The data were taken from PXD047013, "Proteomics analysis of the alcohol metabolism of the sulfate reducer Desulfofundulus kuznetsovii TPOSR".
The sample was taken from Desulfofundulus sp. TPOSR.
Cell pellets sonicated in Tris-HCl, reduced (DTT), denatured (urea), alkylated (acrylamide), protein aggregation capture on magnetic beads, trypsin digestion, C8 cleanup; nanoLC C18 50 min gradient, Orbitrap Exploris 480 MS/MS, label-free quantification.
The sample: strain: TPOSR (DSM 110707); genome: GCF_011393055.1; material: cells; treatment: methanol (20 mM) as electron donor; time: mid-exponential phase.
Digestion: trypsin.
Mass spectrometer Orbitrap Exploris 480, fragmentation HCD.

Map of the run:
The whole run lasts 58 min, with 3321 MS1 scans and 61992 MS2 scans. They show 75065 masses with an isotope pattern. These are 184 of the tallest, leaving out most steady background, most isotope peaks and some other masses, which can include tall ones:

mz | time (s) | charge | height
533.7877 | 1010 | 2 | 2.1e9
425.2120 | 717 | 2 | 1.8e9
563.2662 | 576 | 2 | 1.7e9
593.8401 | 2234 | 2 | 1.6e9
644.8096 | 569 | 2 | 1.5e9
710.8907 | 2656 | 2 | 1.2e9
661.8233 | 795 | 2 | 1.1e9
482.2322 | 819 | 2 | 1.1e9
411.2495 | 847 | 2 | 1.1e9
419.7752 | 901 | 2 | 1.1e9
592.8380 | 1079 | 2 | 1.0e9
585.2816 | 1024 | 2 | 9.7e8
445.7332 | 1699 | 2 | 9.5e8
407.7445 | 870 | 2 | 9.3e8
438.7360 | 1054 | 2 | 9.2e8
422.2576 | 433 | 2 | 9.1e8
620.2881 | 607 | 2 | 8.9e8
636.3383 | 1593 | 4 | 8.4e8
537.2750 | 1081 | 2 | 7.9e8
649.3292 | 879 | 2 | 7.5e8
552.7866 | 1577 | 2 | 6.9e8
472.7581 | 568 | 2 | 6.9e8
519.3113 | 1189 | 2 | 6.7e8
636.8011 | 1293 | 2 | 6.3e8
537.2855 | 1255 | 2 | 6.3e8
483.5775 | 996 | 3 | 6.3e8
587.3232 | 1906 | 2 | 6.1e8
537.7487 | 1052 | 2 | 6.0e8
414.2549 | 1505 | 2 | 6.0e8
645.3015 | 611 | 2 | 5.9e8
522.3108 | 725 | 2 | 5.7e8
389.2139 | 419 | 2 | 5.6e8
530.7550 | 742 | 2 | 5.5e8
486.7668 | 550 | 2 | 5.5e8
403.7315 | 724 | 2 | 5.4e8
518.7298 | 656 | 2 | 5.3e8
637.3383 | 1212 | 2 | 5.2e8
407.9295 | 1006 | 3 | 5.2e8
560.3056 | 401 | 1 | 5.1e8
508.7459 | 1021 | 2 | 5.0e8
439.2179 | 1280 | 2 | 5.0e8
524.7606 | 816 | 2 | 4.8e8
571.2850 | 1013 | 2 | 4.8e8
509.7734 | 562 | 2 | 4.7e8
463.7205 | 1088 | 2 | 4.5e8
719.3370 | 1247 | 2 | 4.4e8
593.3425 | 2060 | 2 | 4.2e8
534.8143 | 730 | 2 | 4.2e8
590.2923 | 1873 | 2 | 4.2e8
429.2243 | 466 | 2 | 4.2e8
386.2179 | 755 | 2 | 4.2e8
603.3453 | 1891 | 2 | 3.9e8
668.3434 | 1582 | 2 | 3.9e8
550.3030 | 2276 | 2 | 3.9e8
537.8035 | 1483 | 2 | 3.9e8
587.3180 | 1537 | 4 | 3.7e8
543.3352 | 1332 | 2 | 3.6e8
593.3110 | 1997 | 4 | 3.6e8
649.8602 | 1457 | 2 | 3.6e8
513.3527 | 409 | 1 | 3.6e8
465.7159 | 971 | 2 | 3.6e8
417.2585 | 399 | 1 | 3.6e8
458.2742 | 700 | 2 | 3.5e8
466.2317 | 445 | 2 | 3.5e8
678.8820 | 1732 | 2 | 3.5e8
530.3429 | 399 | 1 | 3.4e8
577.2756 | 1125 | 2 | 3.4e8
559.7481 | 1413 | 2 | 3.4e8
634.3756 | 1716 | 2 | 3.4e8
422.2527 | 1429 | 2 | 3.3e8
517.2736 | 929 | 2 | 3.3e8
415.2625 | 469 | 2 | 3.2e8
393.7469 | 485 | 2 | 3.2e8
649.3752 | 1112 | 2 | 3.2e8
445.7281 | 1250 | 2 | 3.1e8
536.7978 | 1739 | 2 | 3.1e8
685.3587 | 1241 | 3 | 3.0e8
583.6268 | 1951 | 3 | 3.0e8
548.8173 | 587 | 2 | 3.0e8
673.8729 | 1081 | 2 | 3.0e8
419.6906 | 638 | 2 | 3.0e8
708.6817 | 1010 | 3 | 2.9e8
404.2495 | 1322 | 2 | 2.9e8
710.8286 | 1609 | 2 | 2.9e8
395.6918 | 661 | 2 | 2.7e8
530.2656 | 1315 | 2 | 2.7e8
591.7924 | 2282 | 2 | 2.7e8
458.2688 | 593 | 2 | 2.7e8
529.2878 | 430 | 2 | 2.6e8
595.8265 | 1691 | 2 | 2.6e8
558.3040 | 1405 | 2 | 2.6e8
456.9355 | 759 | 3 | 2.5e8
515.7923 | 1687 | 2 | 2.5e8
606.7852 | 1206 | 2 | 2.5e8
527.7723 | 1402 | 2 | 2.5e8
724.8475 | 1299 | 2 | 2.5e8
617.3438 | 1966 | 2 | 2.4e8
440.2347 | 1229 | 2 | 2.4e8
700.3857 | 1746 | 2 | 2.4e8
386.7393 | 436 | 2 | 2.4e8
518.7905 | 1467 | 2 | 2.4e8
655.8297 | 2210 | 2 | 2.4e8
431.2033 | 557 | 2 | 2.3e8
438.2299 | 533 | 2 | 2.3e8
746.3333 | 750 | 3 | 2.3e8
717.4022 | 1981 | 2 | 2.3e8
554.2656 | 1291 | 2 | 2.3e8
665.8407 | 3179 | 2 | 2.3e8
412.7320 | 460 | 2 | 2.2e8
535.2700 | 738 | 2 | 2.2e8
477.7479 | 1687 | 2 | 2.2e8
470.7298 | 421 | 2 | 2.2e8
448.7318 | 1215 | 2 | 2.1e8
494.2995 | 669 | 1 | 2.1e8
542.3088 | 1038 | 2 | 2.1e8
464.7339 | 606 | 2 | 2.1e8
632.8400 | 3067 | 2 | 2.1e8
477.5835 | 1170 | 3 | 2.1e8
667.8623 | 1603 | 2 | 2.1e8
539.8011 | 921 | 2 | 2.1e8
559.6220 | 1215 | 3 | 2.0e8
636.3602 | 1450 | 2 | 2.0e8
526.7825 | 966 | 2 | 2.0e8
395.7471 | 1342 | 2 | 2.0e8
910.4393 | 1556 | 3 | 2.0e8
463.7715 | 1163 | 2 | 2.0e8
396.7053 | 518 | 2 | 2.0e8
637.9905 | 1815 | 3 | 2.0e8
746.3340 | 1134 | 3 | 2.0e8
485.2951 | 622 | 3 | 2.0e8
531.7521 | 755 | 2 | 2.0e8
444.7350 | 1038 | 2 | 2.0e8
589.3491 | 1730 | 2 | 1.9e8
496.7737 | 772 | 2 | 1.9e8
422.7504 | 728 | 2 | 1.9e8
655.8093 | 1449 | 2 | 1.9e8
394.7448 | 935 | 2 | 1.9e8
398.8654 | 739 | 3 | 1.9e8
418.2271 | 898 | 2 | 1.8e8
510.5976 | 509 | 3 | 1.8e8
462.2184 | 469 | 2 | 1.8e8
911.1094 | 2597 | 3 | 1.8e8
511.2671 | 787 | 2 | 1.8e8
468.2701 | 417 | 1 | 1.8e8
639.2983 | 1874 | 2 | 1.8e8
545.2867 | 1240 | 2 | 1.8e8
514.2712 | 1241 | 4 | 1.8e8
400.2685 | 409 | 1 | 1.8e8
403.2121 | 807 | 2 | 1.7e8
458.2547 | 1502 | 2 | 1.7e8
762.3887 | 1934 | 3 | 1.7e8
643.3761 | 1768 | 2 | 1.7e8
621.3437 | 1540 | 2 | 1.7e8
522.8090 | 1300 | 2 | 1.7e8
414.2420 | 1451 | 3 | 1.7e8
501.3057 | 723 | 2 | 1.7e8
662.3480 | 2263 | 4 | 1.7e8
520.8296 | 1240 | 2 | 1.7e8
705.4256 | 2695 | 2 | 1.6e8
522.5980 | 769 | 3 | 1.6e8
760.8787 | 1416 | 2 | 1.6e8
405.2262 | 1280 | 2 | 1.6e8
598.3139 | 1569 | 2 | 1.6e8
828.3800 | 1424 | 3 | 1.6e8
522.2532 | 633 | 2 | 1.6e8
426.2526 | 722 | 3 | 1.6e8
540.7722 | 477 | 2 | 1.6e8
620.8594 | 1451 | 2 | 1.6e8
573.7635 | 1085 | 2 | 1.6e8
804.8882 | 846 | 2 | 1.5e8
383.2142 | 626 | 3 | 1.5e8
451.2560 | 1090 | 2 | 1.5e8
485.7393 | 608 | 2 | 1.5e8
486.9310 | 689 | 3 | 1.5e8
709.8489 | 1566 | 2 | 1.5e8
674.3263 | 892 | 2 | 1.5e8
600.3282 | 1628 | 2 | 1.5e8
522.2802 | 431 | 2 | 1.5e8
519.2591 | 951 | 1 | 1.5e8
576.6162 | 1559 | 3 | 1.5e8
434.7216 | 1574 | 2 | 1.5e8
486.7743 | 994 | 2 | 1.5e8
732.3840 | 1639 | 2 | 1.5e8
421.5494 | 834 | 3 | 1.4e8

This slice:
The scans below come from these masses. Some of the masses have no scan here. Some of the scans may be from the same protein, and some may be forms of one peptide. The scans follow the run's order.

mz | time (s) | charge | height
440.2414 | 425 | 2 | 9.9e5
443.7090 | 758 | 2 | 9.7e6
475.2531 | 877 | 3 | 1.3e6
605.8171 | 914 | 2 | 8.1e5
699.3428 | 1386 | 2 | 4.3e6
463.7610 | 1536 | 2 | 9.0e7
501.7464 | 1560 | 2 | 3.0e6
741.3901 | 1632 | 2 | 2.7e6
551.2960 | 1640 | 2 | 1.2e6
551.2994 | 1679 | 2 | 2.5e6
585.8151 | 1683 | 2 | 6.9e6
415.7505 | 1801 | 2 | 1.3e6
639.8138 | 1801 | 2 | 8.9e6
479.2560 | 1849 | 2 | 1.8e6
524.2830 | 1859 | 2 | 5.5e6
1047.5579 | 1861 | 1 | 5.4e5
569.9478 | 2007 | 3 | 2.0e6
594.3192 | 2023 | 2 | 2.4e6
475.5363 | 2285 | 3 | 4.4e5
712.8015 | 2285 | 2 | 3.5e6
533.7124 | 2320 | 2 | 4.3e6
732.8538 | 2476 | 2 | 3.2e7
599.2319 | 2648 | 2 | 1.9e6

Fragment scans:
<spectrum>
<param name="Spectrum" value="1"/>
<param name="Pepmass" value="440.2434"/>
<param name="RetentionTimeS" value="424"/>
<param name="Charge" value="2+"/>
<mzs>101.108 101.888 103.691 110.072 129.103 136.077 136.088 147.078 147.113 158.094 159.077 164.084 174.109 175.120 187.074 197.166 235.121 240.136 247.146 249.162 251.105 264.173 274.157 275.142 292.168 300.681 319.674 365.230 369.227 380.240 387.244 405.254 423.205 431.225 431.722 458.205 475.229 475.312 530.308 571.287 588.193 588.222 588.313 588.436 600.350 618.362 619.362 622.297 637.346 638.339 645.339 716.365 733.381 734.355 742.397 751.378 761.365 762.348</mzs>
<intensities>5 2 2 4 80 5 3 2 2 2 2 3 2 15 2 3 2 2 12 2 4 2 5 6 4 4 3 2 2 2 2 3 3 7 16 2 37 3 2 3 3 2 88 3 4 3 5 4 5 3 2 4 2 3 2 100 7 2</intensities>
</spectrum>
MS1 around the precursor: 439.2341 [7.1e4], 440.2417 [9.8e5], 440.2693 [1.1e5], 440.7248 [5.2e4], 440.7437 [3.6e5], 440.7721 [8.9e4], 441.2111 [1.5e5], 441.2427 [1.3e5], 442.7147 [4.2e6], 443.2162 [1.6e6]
Call: KYIGNER
Confidence: 0.90
Protein: Acetyl-coenzyme A synthetase (acsA, A0A1M6ANU2, Desulfofundulus thermosubterraneus)
Fragment ions: 101.108 a1, 136.077 immonium Y, 158.094 y1-NH3, 175.120 y1, 264.173 a2, 274.157 b2-H2O, 275.142 b2-NH3, 292.168 b2, 387.244 b3-H2O, 405.254 b3, 458.205 y4-NH3, 475.229 y4, 571.287 y5-NH3, 588.313 y5, 734.355 y6-NH3, 751.378 y6

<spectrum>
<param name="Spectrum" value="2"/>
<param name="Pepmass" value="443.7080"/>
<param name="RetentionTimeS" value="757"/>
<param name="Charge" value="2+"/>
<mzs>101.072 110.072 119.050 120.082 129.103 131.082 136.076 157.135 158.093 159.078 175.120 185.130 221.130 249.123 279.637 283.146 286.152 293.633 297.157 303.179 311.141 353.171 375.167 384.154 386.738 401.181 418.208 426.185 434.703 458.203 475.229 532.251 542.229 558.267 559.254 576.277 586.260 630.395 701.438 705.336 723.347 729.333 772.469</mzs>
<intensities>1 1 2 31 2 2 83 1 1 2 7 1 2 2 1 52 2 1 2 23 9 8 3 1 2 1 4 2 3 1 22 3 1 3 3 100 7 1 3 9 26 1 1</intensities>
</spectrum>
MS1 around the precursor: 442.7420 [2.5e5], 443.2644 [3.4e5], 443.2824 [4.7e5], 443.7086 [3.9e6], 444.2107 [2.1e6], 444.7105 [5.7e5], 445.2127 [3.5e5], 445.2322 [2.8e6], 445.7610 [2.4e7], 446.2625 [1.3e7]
Call: YFTGDGAR
Confidence: 0.99
Protein: Acetyl-coenzyme A synthetase (acsA, A0A1M6ANU2, Desulfofundulus thermosubterraneus)
Fragment ions: 120.082 immonium F, 131.082 int TG-CO, 136.076 immonium Y, 158.093 y1-NH3, 159.078 int TG, 175.120 y1, 221.130 int FT-CO, 249.123 int FT, 279.637 y6-H2O++, 283.146 a2, 286.152 y3-NH3, 303.179 y3, 311.141 b2, 353.171 y7-H2O++, 401.181 y4-NH3, 418.208 y4, 434.703 precursor-H2O++, 458.203 y5-NH3, 475.229 y5, 558.267 y6-H2O, 559.254 y6-NH3, 576.277 y6, 705.336 y7-H2O, 723.347 y7

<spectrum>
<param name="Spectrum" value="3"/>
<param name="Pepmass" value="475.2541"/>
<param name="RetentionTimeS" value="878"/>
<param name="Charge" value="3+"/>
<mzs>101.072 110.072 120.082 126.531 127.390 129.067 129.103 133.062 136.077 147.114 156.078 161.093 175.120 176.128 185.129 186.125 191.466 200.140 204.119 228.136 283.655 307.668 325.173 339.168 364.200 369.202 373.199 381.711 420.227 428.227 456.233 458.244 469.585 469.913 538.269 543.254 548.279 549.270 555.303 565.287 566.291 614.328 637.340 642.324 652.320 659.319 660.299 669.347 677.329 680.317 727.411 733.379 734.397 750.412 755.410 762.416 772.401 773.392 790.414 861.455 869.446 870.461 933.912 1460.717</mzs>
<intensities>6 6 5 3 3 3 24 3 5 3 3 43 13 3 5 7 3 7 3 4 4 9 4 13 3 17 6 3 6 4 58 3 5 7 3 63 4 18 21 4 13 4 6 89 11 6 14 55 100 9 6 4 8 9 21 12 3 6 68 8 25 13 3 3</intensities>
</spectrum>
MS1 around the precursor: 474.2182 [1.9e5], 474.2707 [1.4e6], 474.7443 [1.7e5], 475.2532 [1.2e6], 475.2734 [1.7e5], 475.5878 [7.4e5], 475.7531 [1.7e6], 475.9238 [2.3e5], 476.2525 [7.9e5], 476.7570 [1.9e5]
Call: GRVDDVINVSGHR
Confidence: 0.99
Protein: Acetyl-coenzyme A synthetase (acsA, A0A1M6ANU2, Desulfofundulus thermosubterraneus)
Fragment ions: 110.072 immonium H, 175.120 y1, 200.140 int IN-CO, 228.136 int IN, 369.202 y3, 428.227 b4, 456.233 y4, 469.585 precursor-NH3+++, 543.254 b5, 548.279 b11-NH3++, 555.303 y5, 614.328 a6, 642.324 b6, 652.320 y6-NH3, 669.347 y6, 727.411 a7, 755.410 b7, 869.446 b8

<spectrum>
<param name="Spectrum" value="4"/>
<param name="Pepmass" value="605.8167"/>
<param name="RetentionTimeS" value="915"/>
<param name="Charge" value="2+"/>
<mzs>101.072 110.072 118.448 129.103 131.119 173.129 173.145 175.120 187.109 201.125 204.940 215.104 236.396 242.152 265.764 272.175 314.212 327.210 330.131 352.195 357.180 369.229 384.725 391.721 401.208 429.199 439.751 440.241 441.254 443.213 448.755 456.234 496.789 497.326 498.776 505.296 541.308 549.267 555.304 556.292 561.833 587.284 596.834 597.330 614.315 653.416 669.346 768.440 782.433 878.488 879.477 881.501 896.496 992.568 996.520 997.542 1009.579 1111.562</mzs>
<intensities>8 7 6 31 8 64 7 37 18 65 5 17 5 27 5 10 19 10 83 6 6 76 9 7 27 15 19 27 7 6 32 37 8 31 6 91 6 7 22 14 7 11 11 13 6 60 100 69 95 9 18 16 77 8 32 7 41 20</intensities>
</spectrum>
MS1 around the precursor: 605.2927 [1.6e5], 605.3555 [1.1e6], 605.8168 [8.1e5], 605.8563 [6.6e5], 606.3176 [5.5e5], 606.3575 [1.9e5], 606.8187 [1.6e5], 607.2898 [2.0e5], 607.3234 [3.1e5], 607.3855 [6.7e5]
Compared with scan 3, this peptide measures about 213.12 Da lighter. The peaks in common include that scan's y1, y4, y5 and y6. Moved by the same mass: that scan's b4 to 215.104 (b2 here), b5 to 330.131 (b3 here), b6 to 429.199 (b4 here).
Call: VDDVINVSGHR
Confidence: 0.99
Protein: Acetyl-coenzyme A synthetase (acsA, A0A1M6ANU2, Desulfofundulus thermosubterraneus)
Fragment ions: 110.072 immonium H, 175.120 y1, 187.109 a2, 215.104 b2, 330.131 b3, 391.721 y7++, 401.208 a4, 429.199 b4, 441.254 y8++, 443.213 int DDVI, 456.234 y4, 555.304 y5, 669.346 y6, 782.433 y7, 881.501 y8, 996.520 y9, 1111.562 y10
Further peaks fit a co-eluting peptide: SIIQDGVKPPR, 2+, precursor 605.35. Ions: 201.125 b2, 272.175 y2, 314.212 b3, 369.229 y3, 614.315 b6, 653.416 y6, 768.440 y7, 896.496 y8, 1009.579 y9

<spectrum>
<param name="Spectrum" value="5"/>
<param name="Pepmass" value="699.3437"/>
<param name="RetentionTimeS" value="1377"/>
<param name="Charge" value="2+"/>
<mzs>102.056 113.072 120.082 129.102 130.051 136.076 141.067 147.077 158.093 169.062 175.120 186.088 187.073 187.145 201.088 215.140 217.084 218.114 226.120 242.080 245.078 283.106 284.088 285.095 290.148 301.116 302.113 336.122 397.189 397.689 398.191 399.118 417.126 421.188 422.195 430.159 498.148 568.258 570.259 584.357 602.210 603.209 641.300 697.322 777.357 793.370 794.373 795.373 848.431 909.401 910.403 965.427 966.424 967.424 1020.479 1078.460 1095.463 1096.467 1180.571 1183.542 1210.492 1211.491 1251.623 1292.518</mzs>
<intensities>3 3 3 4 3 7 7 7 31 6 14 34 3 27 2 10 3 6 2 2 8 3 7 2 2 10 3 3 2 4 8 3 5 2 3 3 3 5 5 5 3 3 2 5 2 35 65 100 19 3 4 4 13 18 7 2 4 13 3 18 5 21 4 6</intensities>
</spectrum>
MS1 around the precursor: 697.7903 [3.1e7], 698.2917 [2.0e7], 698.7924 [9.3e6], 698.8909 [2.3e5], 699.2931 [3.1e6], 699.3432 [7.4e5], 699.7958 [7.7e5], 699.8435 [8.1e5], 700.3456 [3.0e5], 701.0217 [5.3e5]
Call: TIYGDPDRYVAQ
Confidence: 0.65
Protein: Acetyl-coenzyme A synthetase (acsA, A0A1M6ANU2, Desulfofundulus thermosubterraneus), if the peptide is right
Fragment ions: 130.051 y1-NH3, 136.076 immonium Y, 147.077 y1, 187.145 a2, 201.088 y2-NH3, 215.140 b2, 218.114 y2, 848.431 y7, 1020.479 y9, 1180.571 b10, 1183.542 y10

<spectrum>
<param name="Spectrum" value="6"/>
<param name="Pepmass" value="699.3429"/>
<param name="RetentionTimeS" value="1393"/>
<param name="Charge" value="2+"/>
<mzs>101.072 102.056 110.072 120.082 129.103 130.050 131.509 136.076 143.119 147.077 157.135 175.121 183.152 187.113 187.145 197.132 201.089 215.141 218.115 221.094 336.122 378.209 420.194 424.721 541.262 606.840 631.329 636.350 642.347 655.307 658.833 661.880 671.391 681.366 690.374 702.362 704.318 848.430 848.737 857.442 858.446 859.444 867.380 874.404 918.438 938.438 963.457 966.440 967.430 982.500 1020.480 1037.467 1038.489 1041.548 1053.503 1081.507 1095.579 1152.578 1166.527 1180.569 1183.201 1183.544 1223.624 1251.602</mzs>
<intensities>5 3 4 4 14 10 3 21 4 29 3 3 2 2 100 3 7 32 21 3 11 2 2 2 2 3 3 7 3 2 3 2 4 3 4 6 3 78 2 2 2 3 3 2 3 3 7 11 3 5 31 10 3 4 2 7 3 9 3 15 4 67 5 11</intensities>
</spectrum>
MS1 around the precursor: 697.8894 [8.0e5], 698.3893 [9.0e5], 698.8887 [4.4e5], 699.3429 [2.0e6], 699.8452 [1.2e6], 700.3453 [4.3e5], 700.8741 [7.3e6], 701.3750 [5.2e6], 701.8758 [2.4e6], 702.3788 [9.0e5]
Call: TIYGDPDRYVAQ
Confidence: 0.99
Protein: Acetyl-coenzyme A synthetase (acsA, A0A1M6ANU2, Desulfofundulus thermosubterraneus)
Fragment ions: 101.072 immonium Q, 130.050 y1-NH3, 136.076 immonium Y, 147.077 y1, 187.145 a2, 197.132 b2-H2O, 201.089 y2-NH3, 215.141 b2, 218.115 y2, 221.094 int YG, 336.122 int YGD, 424.721 y7++, 636.350 y5, 702.362 int PDRYVA, 848.430 y7, 918.438 b8, 963.457 y8, 1020.480 y9, 1053.503 a9, 1081.507 b9, 1152.578 a10, 1166.527 y10-NH3, 1180.569 b10, 1183.544 y10, 1251.602 b11

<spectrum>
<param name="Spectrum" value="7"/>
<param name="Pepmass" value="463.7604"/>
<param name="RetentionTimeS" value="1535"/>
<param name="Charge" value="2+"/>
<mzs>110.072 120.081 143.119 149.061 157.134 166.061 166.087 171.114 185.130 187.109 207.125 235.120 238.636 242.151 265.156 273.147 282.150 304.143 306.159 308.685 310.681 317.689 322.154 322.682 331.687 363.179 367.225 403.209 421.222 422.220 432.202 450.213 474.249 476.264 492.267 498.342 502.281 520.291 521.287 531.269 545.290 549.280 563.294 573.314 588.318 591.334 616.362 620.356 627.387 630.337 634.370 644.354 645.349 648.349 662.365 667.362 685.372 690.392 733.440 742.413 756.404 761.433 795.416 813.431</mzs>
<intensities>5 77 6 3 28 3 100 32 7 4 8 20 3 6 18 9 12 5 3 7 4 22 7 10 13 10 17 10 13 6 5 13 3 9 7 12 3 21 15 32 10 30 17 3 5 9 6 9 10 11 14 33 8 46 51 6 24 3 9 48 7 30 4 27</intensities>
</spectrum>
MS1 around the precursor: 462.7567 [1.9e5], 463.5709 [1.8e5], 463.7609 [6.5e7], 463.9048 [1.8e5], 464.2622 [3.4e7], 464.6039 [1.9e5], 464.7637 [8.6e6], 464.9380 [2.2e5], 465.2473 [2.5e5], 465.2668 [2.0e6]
Call: IGAPHSVVF
Confidence: 0.99
Protein: Acetyl-coenzyme A synthetase (acsA, A0A1M6ANU2, Desulfofundulus thermosubterraneus)
Fragment ions: 110.072 immonium H, 120.081 immonium F, 143.119 a2, 166.087 y1, 171.114 b2, 187.109 int SV, 207.125 int PH-CO, 235.120 int PH, 238.636 b5++, 242.151 b3, 265.156 y2, 273.147 b6-H2O++, 282.150 b6++, 304.143 int PHS-H2O, 306.159 int APH, 322.154 int PHS, 322.682 b7-H2O++, 331.687 b7++, 363.179 int GAPH, 421.222 int PHSV, 476.264 b5, 520.291 int PHSVV, 545.290 b6-H2O, 563.294 b6, 588.318 y5, 634.370 a7, 644.354 b7-H2O, 662.365 b7, 667.362 y6-H2O, 685.372 y6, 733.440 a8, 756.404 y7, 761.433 b8, 795.416 y8-H2O, 813.431 y8

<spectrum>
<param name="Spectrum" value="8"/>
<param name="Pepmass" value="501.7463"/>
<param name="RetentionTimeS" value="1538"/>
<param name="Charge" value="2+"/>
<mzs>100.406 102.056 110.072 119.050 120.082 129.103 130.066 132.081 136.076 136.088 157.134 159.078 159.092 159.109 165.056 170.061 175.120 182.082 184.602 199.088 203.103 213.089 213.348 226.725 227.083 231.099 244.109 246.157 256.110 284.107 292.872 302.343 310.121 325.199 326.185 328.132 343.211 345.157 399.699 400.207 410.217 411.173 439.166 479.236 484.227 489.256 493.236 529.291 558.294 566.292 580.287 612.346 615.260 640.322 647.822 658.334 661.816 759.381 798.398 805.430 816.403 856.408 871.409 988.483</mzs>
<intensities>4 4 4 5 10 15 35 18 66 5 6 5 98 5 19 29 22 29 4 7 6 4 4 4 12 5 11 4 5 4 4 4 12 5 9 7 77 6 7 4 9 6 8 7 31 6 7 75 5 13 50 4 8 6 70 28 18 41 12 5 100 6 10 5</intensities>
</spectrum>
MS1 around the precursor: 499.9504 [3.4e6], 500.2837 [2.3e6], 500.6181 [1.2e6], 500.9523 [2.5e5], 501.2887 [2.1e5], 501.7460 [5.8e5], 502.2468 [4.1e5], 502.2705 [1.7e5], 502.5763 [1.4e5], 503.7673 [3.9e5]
Call: WGTEWPAR
Confidence: 0.99
Protein: Acetyl-coenzyme A synthetase (acsA, A0A1M6ANU2, Desulfofundulus thermosubterraneus)
Fragment ions: 102.056 immonium E, 159.078 int GT, 159.092 immonium W, 175.120 y1, 203.103 int TE-CO, 213.089 int TE-H2O, 231.099 int TE, 244.109 b2, 246.157 y2, 325.199 y3-H2O, 326.185 y3-NH3, 343.211 y3, 345.157 b3, 399.699 y7-H2O++, 493.236 precursor-NH3++, 529.291 y4, 640.322 y5-H2O, 658.334 y5, 759.381 y6, 798.398 y7-H2O, 816.403 y7

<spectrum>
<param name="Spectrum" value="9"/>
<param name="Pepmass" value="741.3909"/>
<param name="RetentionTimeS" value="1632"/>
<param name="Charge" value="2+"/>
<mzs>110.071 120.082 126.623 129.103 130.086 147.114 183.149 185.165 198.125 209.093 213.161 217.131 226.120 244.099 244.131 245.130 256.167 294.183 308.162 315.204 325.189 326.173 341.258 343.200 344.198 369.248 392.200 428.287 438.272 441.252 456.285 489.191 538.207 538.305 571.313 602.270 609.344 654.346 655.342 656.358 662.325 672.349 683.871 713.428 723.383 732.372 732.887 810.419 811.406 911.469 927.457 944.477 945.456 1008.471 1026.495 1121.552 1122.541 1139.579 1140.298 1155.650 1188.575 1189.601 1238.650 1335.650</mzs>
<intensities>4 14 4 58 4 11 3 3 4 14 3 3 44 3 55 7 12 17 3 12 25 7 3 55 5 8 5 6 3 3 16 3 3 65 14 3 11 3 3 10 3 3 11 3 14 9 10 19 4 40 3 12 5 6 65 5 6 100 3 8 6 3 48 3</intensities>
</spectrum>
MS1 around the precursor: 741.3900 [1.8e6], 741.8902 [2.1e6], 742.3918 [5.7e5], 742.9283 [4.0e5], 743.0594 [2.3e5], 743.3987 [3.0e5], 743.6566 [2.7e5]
Call: DKVLDTSNAPFFK
Confidence: 0.99
Protein: Acetyl-coenzyme A synthetase (acsA, A0A1M6ANU2, Desulfofundulus thermosubterraneus)
Fragment ions: 120.082 immonium F, 129.103 y1-H2O, 130.086 y1-NH3, 147.114 y1, 185.165 int VL-CO, 213.161 int VL, 226.120 b2-H2O, 244.131 b2, 245.130 int PF, 294.183 y2, 315.204 a3, 325.189 b3-H2O, 326.173 b3-NH3, 341.258 int KVL, 343.200 b3, 392.200 int PFF, 428.287 a4, 438.272 b4-H2O, 441.252 y3, 456.285 b4, 538.305 y4, 571.313 b5, 609.344 y5, 654.346 b6-H2O, 683.871 y12++, 723.383 y6, 810.419 y7, 911.469 y8, 944.477 b9, 1026.495 y9, 1139.579 y10, 1238.650 y11

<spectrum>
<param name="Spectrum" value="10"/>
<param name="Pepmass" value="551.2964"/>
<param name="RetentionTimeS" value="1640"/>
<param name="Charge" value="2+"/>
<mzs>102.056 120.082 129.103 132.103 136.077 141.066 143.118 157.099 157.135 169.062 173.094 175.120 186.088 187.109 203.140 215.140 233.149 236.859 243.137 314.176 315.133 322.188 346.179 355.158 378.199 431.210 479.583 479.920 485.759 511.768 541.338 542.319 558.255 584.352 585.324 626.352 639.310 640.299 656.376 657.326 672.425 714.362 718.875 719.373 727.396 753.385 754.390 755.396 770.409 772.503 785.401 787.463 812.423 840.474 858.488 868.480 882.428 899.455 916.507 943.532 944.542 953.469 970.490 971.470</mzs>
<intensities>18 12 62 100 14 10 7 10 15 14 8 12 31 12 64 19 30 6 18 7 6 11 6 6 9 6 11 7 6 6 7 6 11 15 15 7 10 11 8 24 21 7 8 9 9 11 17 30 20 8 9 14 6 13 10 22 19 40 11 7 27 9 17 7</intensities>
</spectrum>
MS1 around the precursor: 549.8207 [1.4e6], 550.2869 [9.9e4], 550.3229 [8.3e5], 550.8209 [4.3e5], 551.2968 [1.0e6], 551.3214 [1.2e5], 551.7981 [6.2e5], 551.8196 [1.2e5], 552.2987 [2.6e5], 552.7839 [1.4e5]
Call: ANEDKVLEAL
Confidence: 0.99
Protein: Acetyl-coenzyme A synthetase (acsA, A0A1M6ANU2, Desulfofundulus thermosubterraneus)
Fragment ions: 102.056 immonium E, 132.103 y1, 169.062 b2-NH3, 186.088 b2, 203.140 y2, 215.140 int LE-CO, 243.137 int LE, 314.176 y3-H2O, 315.133 b3, 558.255 b5, 639.310 b6-H2O, 640.299 b6-NH3, 657.326 b6, 672.425 y6, 753.385 b7-NH3, 770.409 b7, 787.463 y7, 882.428 b8-NH3, 899.455 b8, 916.507 y8, 953.469 b9-NH3, 970.490 b9

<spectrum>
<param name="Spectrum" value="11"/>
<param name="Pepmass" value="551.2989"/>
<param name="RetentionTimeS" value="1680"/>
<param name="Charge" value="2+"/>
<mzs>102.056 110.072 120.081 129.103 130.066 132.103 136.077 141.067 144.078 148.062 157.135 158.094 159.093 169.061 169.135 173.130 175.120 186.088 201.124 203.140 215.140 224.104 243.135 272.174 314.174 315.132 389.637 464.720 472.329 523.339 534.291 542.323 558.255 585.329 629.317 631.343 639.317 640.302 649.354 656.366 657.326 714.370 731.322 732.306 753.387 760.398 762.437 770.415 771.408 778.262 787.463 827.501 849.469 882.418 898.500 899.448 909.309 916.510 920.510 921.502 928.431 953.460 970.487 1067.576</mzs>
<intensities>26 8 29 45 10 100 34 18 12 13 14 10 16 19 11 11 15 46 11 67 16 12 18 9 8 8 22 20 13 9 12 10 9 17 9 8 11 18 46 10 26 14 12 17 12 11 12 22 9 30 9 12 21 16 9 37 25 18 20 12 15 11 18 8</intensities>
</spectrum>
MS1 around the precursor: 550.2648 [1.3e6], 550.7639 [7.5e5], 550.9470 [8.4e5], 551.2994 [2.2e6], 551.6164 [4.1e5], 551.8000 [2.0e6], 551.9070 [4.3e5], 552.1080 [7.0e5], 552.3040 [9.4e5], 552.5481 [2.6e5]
The same precursor as scan 10. Shared peaks include scan 10's b6, b7, b8, b9, y1, y2, y7 and y8.
Call: ANEDKVLEAL
Confidence: 0.99
Protein: Acetyl-coenzyme A synthetase (acsA, A0A1M6ANU2, Desulfofundulus thermosubterraneus)
Fragment ions: 102.056 immonium E, 132.103 y1, 158.094 a2, 169.061 b2-NH3, 186.088 b2, 203.140 y2, 314.174 y3-H2O, 315.132 b3, 558.255 b5, 639.317 b6-H2O, 640.302 b6-NH3, 657.326 b6, 753.387 b7-NH3, 770.415 b7, 787.463 y7, 882.418 b8-NH3, 898.500 y8-H2O, 899.448 b8, 916.510 y8, 953.460 b9-NH3, 970.487 b9

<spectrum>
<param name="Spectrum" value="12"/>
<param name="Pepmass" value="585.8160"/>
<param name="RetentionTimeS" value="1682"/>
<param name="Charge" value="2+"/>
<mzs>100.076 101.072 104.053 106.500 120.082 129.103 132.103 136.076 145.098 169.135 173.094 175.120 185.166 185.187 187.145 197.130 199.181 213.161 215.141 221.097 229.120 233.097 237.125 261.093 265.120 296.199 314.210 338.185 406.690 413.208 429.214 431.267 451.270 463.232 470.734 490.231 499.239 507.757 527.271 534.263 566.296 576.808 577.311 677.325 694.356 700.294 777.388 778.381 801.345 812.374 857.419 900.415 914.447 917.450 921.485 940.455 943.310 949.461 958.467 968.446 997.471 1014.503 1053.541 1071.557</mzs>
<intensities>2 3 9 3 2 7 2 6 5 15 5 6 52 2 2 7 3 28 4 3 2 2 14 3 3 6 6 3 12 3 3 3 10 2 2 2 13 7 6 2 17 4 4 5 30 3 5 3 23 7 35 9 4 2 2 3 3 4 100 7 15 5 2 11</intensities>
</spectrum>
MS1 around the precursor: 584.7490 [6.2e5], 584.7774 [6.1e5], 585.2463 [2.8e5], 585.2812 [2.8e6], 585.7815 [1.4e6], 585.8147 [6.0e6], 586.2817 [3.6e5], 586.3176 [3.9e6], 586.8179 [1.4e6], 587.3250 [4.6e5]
Call: VLTYQDLYR
Confidence: 0.99
Protein: Acetyl-coenzyme A synthetase (acsA, A0A1M6ANU2, Desulfofundulus thermosubterraneus)
Fragment ions: 101.072 immonium Q, 136.076 immonium Y, 175.120 y1, 185.166 a2, 187.145 int LT-CO, 197.130 int LT-H2O, 213.161 b2, 215.141 int LT, 229.120 int DL, 237.125 int TY-CO, 265.120 int TY, 296.199 b3-H2O, 314.210 b3, 338.185 y2, 429.214 y6++, 451.270 y3, 470.734 y7-H2O++, 527.271 y8-H2O++, 566.296 y4, 576.808 precursor-H2O++, 577.311 precursor-H2O++ isotope, 677.325 y5-NH3, 694.356 y5, 857.419 y6, 940.455 y7-H2O, 958.467 y7, 1053.541 y8-H2O, 1071.557 y8

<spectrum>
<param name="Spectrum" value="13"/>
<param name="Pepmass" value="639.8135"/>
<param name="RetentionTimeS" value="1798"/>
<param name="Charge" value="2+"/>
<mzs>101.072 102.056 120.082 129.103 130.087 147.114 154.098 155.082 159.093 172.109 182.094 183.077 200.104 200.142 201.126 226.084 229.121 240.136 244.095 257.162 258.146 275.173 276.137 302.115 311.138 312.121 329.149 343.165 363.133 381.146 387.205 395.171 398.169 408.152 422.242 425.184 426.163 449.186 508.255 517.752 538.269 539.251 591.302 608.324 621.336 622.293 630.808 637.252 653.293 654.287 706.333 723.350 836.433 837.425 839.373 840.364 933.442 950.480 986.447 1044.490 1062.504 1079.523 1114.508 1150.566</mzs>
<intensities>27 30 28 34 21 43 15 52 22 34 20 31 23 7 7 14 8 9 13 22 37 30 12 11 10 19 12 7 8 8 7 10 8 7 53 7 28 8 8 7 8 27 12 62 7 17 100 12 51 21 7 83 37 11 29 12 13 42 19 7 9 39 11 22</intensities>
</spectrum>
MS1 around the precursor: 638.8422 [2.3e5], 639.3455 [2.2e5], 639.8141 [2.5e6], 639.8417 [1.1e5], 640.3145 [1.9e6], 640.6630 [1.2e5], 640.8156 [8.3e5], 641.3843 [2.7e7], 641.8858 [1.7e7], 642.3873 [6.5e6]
Call: QAENLDWFQK
Confidence: 0.99
Protein: Acetyl-coenzyme A synthetase (acsA, A0A1M6ANU2, Desulfofundulus thermosubterraneus)
Fragment ions: 101.072 a1, 102.056 immonium E, 120.082 immonium F, 129.103 y1-H2O, 130.087 y1-NH3, 147.114 y1, 159.093 immonium W, 172.109 a2, 182.094 b2-H2O, 183.077 b2-NH3, 200.104 b2, 201.126 int LD-CO, 226.084 int EN-H2O, 229.121 int LD, 244.095 int EN, 257.162 y2-H2O, 258.146 y2-NH3, 275.173 y2, 276.137 int FQ, 302.115 int DW, 311.138 b3-H2O, 312.121 b3-NH3, 329.149 b3, 343.165 int NLD, 422.242 y3, 425.184 b4-H2O, 426.163 b4-NH3, 449.186 int DWF, 538.269 b5-H2O, 539.251 b5-NH3, 591.302 y4-NH3, 608.324 y4, 630.808 precursor-H2O++, 653.293 b6-H2O, 723.350 y5, 836.433 y6, 839.373 b7-H2O, 840.364 b7-NH3, 950.480 y7, 986.447 b8-H2O, 1062.504 y8-NH3, 1079.523 y8, 1114.508 b9-H2O, 1150.566 y9

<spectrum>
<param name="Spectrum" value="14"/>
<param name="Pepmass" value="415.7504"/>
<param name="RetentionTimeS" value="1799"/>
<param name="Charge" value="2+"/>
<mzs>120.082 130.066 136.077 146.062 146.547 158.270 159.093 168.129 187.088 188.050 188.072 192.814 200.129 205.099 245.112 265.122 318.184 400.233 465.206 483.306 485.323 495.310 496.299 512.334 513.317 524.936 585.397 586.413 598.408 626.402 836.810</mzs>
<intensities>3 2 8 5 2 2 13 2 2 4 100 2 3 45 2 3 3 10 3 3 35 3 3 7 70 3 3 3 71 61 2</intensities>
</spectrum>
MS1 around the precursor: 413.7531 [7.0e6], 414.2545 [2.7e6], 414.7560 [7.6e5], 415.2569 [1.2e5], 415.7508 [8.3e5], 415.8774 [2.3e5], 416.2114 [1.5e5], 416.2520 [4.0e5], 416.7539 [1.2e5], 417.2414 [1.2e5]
Call: TRAAIIW
Confidence: 0.90
Protein: a variant or close relative of Acetyl-coenzyme A synthetase (acsA, A0A1M6ANU2, Desulfofundulus thermosubterraneus)
Fragment ions: 159.093 immonium W, 187.088 y1-H2O, 205.099 y1, 318.184 y2, 400.233 b4, 485.323 a5, 495.310 b5-H2O, 513.317 b5, 598.408 a6, 626.402 b6

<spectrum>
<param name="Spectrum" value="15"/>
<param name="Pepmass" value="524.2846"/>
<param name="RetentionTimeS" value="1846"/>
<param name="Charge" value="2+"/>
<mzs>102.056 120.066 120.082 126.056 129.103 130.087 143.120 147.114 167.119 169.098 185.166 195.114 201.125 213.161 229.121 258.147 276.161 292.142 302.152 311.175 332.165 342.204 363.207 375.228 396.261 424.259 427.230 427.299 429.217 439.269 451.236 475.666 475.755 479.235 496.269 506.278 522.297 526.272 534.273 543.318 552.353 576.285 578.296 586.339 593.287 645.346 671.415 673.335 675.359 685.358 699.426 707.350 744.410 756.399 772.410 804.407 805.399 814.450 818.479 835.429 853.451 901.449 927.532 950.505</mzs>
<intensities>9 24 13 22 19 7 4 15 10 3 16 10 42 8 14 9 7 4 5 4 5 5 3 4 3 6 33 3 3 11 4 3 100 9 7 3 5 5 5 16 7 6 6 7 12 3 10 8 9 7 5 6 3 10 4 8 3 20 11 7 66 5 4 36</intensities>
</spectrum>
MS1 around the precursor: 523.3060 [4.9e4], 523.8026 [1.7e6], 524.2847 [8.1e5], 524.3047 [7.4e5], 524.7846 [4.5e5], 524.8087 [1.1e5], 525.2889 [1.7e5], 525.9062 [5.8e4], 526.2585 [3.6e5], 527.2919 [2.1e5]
Call: PPPAYFVEK
Confidence: 0.99
Protein: Acetyl-coenzyme A synthetase (acsA, A0A1M6ANU2, Desulfofundulus thermosubterraneus)
Fragment ions: 102.056 immonium E, 120.082 immonium F, 129.103 y1-H2O, 130.087 y1-NH3, 147.114 y1, 167.119 a2, 169.098 int PA, 195.114 b2, 201.125 int VE-CO, 229.121 int VE, 258.147 y2-H2O, 276.161 y2, 332.165 int PAY, 363.207 b4, 375.228 y3, 427.230 y7++, 429.217 int PPAY, 475.755 y8++, 479.235 int PAYF, 522.297 y4, 526.272 b5, 576.285 int PPAYF, 645.346 a6, 673.335 b6, 675.359 int PPAYFV, 685.358 y5, 707.350 int PAYFVE, 744.410 a7, 756.399 y6, 772.410 b7, 853.451 y7, 901.449 b8, 950.505 y8

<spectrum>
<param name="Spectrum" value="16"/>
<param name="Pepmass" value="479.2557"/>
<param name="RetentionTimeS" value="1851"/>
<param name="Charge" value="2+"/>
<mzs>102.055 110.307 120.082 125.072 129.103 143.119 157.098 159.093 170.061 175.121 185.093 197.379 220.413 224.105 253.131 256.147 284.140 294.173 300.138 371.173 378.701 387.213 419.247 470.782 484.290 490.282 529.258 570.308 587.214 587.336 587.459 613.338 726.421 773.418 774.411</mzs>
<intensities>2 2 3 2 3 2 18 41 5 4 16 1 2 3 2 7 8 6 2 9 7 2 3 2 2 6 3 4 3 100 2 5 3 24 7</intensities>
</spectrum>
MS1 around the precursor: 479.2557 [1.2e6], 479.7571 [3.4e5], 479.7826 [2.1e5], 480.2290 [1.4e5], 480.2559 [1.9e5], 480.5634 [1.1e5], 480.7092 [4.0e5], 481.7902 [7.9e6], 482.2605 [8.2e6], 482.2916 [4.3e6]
Call: SPWPAMLR
Confidence: 0.99
Protein: Acetyl-coenzyme A synthetase (acsA, A0A1M6ANU2, Desulfofundulus thermosubterraneus)
Fragment ions: 157.098 a2, 159.093 immonium W, 175.121 y1, 185.093 b2, 256.147 int PW-CO, 284.140 int PW, 294.173 y5++, 300.138 int PAM, 371.173 b3, 378.701 y6-NH3++, 387.213 y6++, 419.247 y3, 490.282 y4, 570.308 y5-NH3, 587.336 y5, 773.418 y6

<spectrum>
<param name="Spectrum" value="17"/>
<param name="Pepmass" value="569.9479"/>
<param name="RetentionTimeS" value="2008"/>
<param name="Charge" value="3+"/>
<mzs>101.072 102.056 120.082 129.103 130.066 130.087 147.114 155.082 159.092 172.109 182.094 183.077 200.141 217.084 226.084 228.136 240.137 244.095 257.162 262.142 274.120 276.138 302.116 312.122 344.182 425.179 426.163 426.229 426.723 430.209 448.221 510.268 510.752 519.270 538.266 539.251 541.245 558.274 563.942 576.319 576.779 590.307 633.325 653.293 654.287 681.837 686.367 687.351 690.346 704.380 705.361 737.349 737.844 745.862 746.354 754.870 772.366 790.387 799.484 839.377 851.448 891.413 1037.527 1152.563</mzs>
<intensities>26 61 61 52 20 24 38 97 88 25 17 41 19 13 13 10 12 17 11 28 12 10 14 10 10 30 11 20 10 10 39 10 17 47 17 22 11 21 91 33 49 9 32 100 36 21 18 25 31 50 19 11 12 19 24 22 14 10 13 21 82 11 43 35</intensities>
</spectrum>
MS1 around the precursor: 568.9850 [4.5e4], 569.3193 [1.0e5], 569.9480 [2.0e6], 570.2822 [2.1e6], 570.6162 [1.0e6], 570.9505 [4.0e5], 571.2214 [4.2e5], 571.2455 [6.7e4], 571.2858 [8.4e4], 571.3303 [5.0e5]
Against scan 13, this peptide measures about 429.21 Da heavier. The peaks in common include scan 13's y1. Shifted by that mass: that scan's y2 to 704.380 (y5 here), y3 to 851.448 (y6 here), y4 to 1037.527 (y7 here), y5 to 1152.563 (y8 here).
Call: QAENLDWFQKWDK
Confidence: 0.99
Protein: Acetyl-coenzyme A synthetase (acsA, A0A1M6ANU2, Desulfofundulus thermosubterraneus)
Fragment ions: 101.072 a1, 102.056 immonium E, 120.082 immonium F, 129.103 y1-H2O, 130.087 y1-NH3, 147.114 y1, 159.092 immonium W, 172.109 a2, 182.094 b2-H2O, 183.077 b2-NH3, 200.141 int NL-CO, 226.084 int EN-H2O, 228.136 int NL, 244.095 int EN, 257.162 int QK, 262.142 y2, 274.120 int DW-CO, 276.138 int FQ, 302.116 int DW, 312.122 b3-NH3, 344.182 y5-NH3++, 425.179 b4-H2O, 426.163 b4-NH3, 426.229 y6++, 430.209 y3-H2O, 448.221 y3, 510.268 y7-H2O++, 510.752 y7-NH3++, 519.270 y7++, 538.266 b5-H2O, 539.251 b5-NH3, 558.274 int QKWD, 563.942 precursor-H2O+++, 576.319 y4, 576.779 y8++, 633.325 y9++, 653.293 b6-H2O, 681.837 y10-NH3++, 686.367 y5-H2O, 687.351 y5-NH3, 690.346 y10++, 704.380 y5, 745.862 y11-H2O++, 746.354 y11-NH3++, 754.870 y11++, 772.366 b12-H2O++, 790.387 y12++, 839.377 b7-H2O, 851.448 y6, 1037.527 y7, 1152.563 y8

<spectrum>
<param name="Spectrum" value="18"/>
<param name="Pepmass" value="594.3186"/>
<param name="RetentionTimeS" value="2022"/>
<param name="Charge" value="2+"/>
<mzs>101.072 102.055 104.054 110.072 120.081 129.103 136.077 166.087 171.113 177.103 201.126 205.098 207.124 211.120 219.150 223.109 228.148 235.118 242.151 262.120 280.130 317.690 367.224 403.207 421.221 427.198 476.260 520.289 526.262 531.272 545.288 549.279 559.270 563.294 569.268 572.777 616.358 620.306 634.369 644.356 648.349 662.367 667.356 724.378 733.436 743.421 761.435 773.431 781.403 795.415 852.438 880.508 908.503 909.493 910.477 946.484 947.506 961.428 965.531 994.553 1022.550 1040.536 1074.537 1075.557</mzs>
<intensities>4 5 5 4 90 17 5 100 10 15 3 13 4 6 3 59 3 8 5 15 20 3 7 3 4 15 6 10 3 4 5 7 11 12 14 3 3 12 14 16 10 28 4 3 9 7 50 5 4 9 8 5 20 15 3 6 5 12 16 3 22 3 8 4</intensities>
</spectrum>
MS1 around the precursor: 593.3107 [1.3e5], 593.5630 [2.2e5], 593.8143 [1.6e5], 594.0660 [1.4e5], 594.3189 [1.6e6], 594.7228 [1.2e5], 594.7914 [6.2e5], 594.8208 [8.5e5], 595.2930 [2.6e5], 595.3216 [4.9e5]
Relative to scan 7, this peptide measures about 261.12 Da heavier. The peaks in common include scan 7's b2, b3, b5, b6, b7, b8 and y1. Moved by the same mass: scan 7's y2 to 526.262 (y5 here), y6 to 946.484 (y9 here), y8 to 1074.537 (y11 here).
Call: IGAPHSVVFGGF
Confidence: 0.99
Protein: Acetyl-coenzyme A synthetase (acsA, A0A1M6ANU2, Desulfofundulus thermosubterraneus)
Fragment ions: 110.072 immonium H, 120.081 immonium F, 166.087 y1, 171.113 b2, 205.098 y2-H2O, 207.124 int PH-CO, 223.109 y2, 235.118 int PH, 242.151 b3, 262.120 y3-H2O, 280.130 y3, 421.221 int PHSV, 427.198 y4, 476.260 b5, 520.289 int PHSVV, 526.262 y5, 545.288 b6-H2O, 563.294 b6, 634.369 a7, 644.356 b7-H2O, 662.367 b7, 667.356 int PHSVVF, 733.436 a8, 743.421 b8-H2O, 761.435 b8, 880.508 a9, 908.503 b9, 946.484 y9, 947.506 b10-H2O, 965.531 b10, 994.553 a11, 1022.550 b11, 1074.537 y11

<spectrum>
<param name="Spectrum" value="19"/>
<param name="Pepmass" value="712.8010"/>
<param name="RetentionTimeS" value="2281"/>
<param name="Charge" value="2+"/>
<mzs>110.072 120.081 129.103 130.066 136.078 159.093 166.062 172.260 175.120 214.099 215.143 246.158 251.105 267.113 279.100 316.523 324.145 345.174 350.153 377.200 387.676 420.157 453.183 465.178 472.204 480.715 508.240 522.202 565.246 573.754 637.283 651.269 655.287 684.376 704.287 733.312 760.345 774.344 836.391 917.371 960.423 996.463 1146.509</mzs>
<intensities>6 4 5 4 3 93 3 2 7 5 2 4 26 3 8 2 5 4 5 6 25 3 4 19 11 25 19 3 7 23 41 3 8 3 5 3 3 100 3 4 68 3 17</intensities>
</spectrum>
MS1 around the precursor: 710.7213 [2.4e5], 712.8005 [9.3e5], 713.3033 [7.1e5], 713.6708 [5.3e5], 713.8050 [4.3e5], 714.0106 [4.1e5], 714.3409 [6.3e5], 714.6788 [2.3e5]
Call: DYWWHEMMAR
Confidence: 0.99
Protein: Acetyl-coenzyme A synthetase (acsA, A0A1M6ANU2, Desulfofundulus thermosubterraneus)
Fragment ions: 110.072 immonium H, 136.078 immonium Y, 159.093 immonium W, 175.120 y1, 246.158 y2, 251.105 a2, 267.113 int HE, 279.100 b2, 324.145 int WH, 350.153 int YW, 377.200 y3, 387.676 y6++, 465.178 b3, 472.204 y7-NH3++, 480.715 y7++, 508.240 y4, 565.246 y8-NH3++, 573.754 y8++, 637.283 y5, 655.287 y9++, 704.287 precursor-NH3++, 774.344 y6, 917.371 b6, 960.423 y7, 1146.509 y8

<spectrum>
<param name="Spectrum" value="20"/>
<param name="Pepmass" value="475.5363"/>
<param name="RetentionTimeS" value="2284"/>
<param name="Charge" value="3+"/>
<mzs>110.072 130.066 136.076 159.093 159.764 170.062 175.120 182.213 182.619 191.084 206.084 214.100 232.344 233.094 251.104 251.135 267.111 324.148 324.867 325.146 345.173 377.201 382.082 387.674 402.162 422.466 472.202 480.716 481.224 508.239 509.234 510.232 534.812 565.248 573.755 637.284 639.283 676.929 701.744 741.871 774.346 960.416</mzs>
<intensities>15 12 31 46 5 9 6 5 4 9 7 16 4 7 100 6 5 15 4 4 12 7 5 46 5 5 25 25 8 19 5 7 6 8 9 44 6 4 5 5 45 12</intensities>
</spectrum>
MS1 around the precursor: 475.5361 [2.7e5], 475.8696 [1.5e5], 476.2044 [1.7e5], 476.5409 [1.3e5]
Same neutral mass as scan 19, in a different charge state and at about the same time. Shared peaks include that scan's y3, y4, y5, y6, y6++, y7, y7++ and y8++.
Call: DYWWHEMMAR
Confidence: 0.99
Protein: Acetyl-coenzyme A synthetase (acsA, A0A1M6ANU2, Desulfofundulus thermosubterraneus)
Fragment ions: 110.072 immonium H, 136.076 immonium Y, 159.093 immonium W, 175.120 y1, 251.104 a2, 267.111 int HE, 324.148 int WH, 377.201 y3, 387.674 y6++, 472.202 y7-NH3++, 480.716 y7++, 508.239 y4, 565.248 y8-NH3++, 573.755 y8++, 637.284 y5, 774.346 y6, 960.416 y7

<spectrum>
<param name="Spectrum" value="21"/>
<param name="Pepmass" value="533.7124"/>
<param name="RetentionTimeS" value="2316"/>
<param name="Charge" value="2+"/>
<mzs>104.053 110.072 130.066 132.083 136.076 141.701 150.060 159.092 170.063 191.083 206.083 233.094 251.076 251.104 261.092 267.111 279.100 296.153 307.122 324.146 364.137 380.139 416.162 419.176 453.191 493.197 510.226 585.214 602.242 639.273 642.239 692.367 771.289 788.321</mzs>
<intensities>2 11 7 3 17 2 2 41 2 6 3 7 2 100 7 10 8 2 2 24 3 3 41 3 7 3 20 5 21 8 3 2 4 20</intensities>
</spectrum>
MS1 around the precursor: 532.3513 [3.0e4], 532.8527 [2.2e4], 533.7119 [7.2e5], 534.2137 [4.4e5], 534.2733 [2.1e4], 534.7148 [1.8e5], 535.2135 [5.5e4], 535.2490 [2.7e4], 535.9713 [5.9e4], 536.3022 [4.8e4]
Compared with scan 20, the neutral mass is about 358.18 Da lighter. Shifted by that mass: that scan's y4 to 150.060 (y1 here), y6 to 416.162 (y3 here), y7 to 602.242 (y4 here).
Call: DYWWHEM
Confidence: 0.98
Protein: Acetyl-coenzyme A synthetase (acsA, A0A1M6ANU2, Desulfofundulus thermosubterraneus)
Fragment ions: 104.053 immonium M, 110.072 immonium H, 136.076 immonium Y, 150.060 y1, 159.092 immonium W, 251.104 a2, 261.092 b2-H2O, 267.111 int HE, 279.100 b2, 296.153 int WH-CO, 324.146 int WH, 416.162 y3, 453.191 int WHE, 510.226 int WWH, 602.242 y4, 639.273 int WWHE, 788.321 b5

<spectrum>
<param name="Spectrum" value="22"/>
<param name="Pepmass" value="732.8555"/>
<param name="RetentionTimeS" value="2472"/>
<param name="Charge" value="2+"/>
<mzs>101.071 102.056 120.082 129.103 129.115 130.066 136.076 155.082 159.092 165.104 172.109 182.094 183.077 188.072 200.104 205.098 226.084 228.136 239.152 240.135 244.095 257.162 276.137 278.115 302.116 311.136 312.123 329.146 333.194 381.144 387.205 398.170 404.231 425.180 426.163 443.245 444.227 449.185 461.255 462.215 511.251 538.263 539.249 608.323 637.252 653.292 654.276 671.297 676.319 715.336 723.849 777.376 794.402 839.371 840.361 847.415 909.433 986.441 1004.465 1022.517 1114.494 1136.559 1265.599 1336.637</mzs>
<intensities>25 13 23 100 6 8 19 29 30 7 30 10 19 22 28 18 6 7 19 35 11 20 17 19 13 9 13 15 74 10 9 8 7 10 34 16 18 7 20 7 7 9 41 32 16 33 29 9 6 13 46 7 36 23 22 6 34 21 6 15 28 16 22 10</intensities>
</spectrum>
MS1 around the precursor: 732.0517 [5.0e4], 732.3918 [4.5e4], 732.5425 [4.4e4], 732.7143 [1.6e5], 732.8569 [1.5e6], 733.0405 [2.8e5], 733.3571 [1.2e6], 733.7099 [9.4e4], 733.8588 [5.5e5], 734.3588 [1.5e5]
Relative to scan 13, this peptide measures about 186.08 Da heavier. Recurring here: scan 13's b2 and b3. Shifted by that mass: that scan's y1 to 333.194 (y2 here), y2 to 461.255 (y3 here), y3 to 608.323 (y4 here), y4 to 794.402 (y5 here), y5 to 909.433 (y6 here).
Call: QAENLDWFQKW
Confidence: 0.99
Protein: Acetyl-coenzyme A synthetase (acsA, A0A1M6ANU2, Desulfofundulus thermosubterraneus)
Fragment ions: 101.071 a1, 102.056 immonium E, 120.082 immonium F, 159.092 immonium W, 172.109 a2, 182.094 b2-H2O, 183.077 b2-NH3, 200.104 b2, 205.098 y1, 226.084 int EN-H2O, 228.136 int NL, 244.095 int EN, 257.162 int QK, 276.137 int FQ, 302.116 int DW, 311.136 b3-H2O, 312.123 b3-NH3, 329.146 b3, 333.194 y2, 404.231 int FQK, 425.180 b4-H2O, 426.163 b4-NH3, 443.245 y3-H2O, 444.227 y3-NH3, 449.185 int DWF, 461.255 y3, 462.215 int WFQ, 538.263 b5-H2O, 539.249 b5-NH3, 608.323 y4, 653.292 b6-H2O, 654.276 b6-NH3, 671.297 b6, 723.849 precursor-H2O++, 777.376 y5-NH3, 794.402 y5, 839.371 b7-H2O, 840.361 b7-NH3, 909.433 y6, 986.441 b8-H2O, 1004.465 b8, 1022.517 y7, 1114.494 b9-H2O, 1136.559 y8, 1265.599 y9, 1336.637 y10

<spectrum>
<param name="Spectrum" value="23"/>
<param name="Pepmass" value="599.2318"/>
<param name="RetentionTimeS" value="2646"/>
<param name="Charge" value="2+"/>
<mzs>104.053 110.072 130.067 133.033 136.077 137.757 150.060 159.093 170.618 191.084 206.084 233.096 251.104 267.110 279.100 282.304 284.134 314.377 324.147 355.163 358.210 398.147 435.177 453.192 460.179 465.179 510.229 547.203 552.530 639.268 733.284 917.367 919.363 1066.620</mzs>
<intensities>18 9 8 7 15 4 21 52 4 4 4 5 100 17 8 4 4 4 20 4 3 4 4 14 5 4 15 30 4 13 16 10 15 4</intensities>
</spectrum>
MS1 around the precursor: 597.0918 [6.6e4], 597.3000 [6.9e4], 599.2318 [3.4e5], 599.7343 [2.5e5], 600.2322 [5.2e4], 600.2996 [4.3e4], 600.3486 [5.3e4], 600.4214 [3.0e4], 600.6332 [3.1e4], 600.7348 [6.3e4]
Relative to scan 21, the neutral mass is about 131.04 Da heavier. The peaks in common include that scan's b2 and y1. Shifted by that mass: that scan's y3 to 547.203 (y4 here), y4 to 733.284 (y5 here).
Call: DYWWHEMM
Confidence: 0.99
Protein: Acetyl-coenzyme A synthetase (acsA, A0A1M6ANU2, Desulfofundulus thermosubterraneus)
Fragment ions: 104.053 immonium M, 110.072 immonium H, 136.077 immonium Y, 150.060 y1, 159.093 immonium W, 251.104 a2, 267.110 int HE, 279.100 b2, 324.147 int WH, 435.177 int WHE-H2O, 453.192 int WHE, 465.179 b3, 510.229 int WWH, 547.203 y4, 639.268 int WWHE, 733.284 y5, 917.367 b6, 919.363 y6

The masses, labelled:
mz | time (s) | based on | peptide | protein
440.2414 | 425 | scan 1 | KYIGNER | acsA
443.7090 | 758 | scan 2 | YFTGDGAR | acsA
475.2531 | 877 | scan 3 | GRVDDVINVSGHR | acsA
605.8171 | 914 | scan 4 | VDDVINVSGHR | acsA
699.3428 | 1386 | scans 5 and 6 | TIYGDPDRYVAQ | acsA
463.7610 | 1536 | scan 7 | IGAPHSVVF | acsA
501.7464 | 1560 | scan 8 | WGTEWPAR | acsA
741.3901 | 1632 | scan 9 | DKVLDTSNAPFFK | acsA
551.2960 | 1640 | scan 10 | ANEDKVLEAL | acsA
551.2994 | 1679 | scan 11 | ANEDKVLEAL | acsA
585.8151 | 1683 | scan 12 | VLTYQDLYR | acsA
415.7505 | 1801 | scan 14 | TRAAIIW | a variant or close relative of acsA
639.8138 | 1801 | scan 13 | QAENLDWFQK | acsA
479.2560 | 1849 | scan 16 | SPWPAMLR | acsA
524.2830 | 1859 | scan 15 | PPPAYFVEK | acsA
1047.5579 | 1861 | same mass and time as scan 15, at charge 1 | PPPAYFVEK | acsA
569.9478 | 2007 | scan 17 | QAENLDWFQKWDK | acsA
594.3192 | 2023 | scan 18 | IGAPHSVVFGGF | acsA
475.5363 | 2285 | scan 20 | DYWWHEMMAR | acsA
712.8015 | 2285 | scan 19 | DYWWHEMMAR | acsA
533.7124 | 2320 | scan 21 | DYWWHEM | acsA
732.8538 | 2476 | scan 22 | QAENLDWFQKW | acsA
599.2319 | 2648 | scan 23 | DYWWHEMM | acsA

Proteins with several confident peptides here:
- Scans 1, 2, 3, 4, 6, 7, 8, 9, 10, 11, 12, 13, 14, 15, 16, 17, 18, 19, 20, 21, 22 and 23: 20 peptides of Acetyl-coenzyme A synthetase (acsA, A0A1M6ANU2, Desulfofundulus thermosubterraneus) or of its close relatives. Scan 5 may belong here too.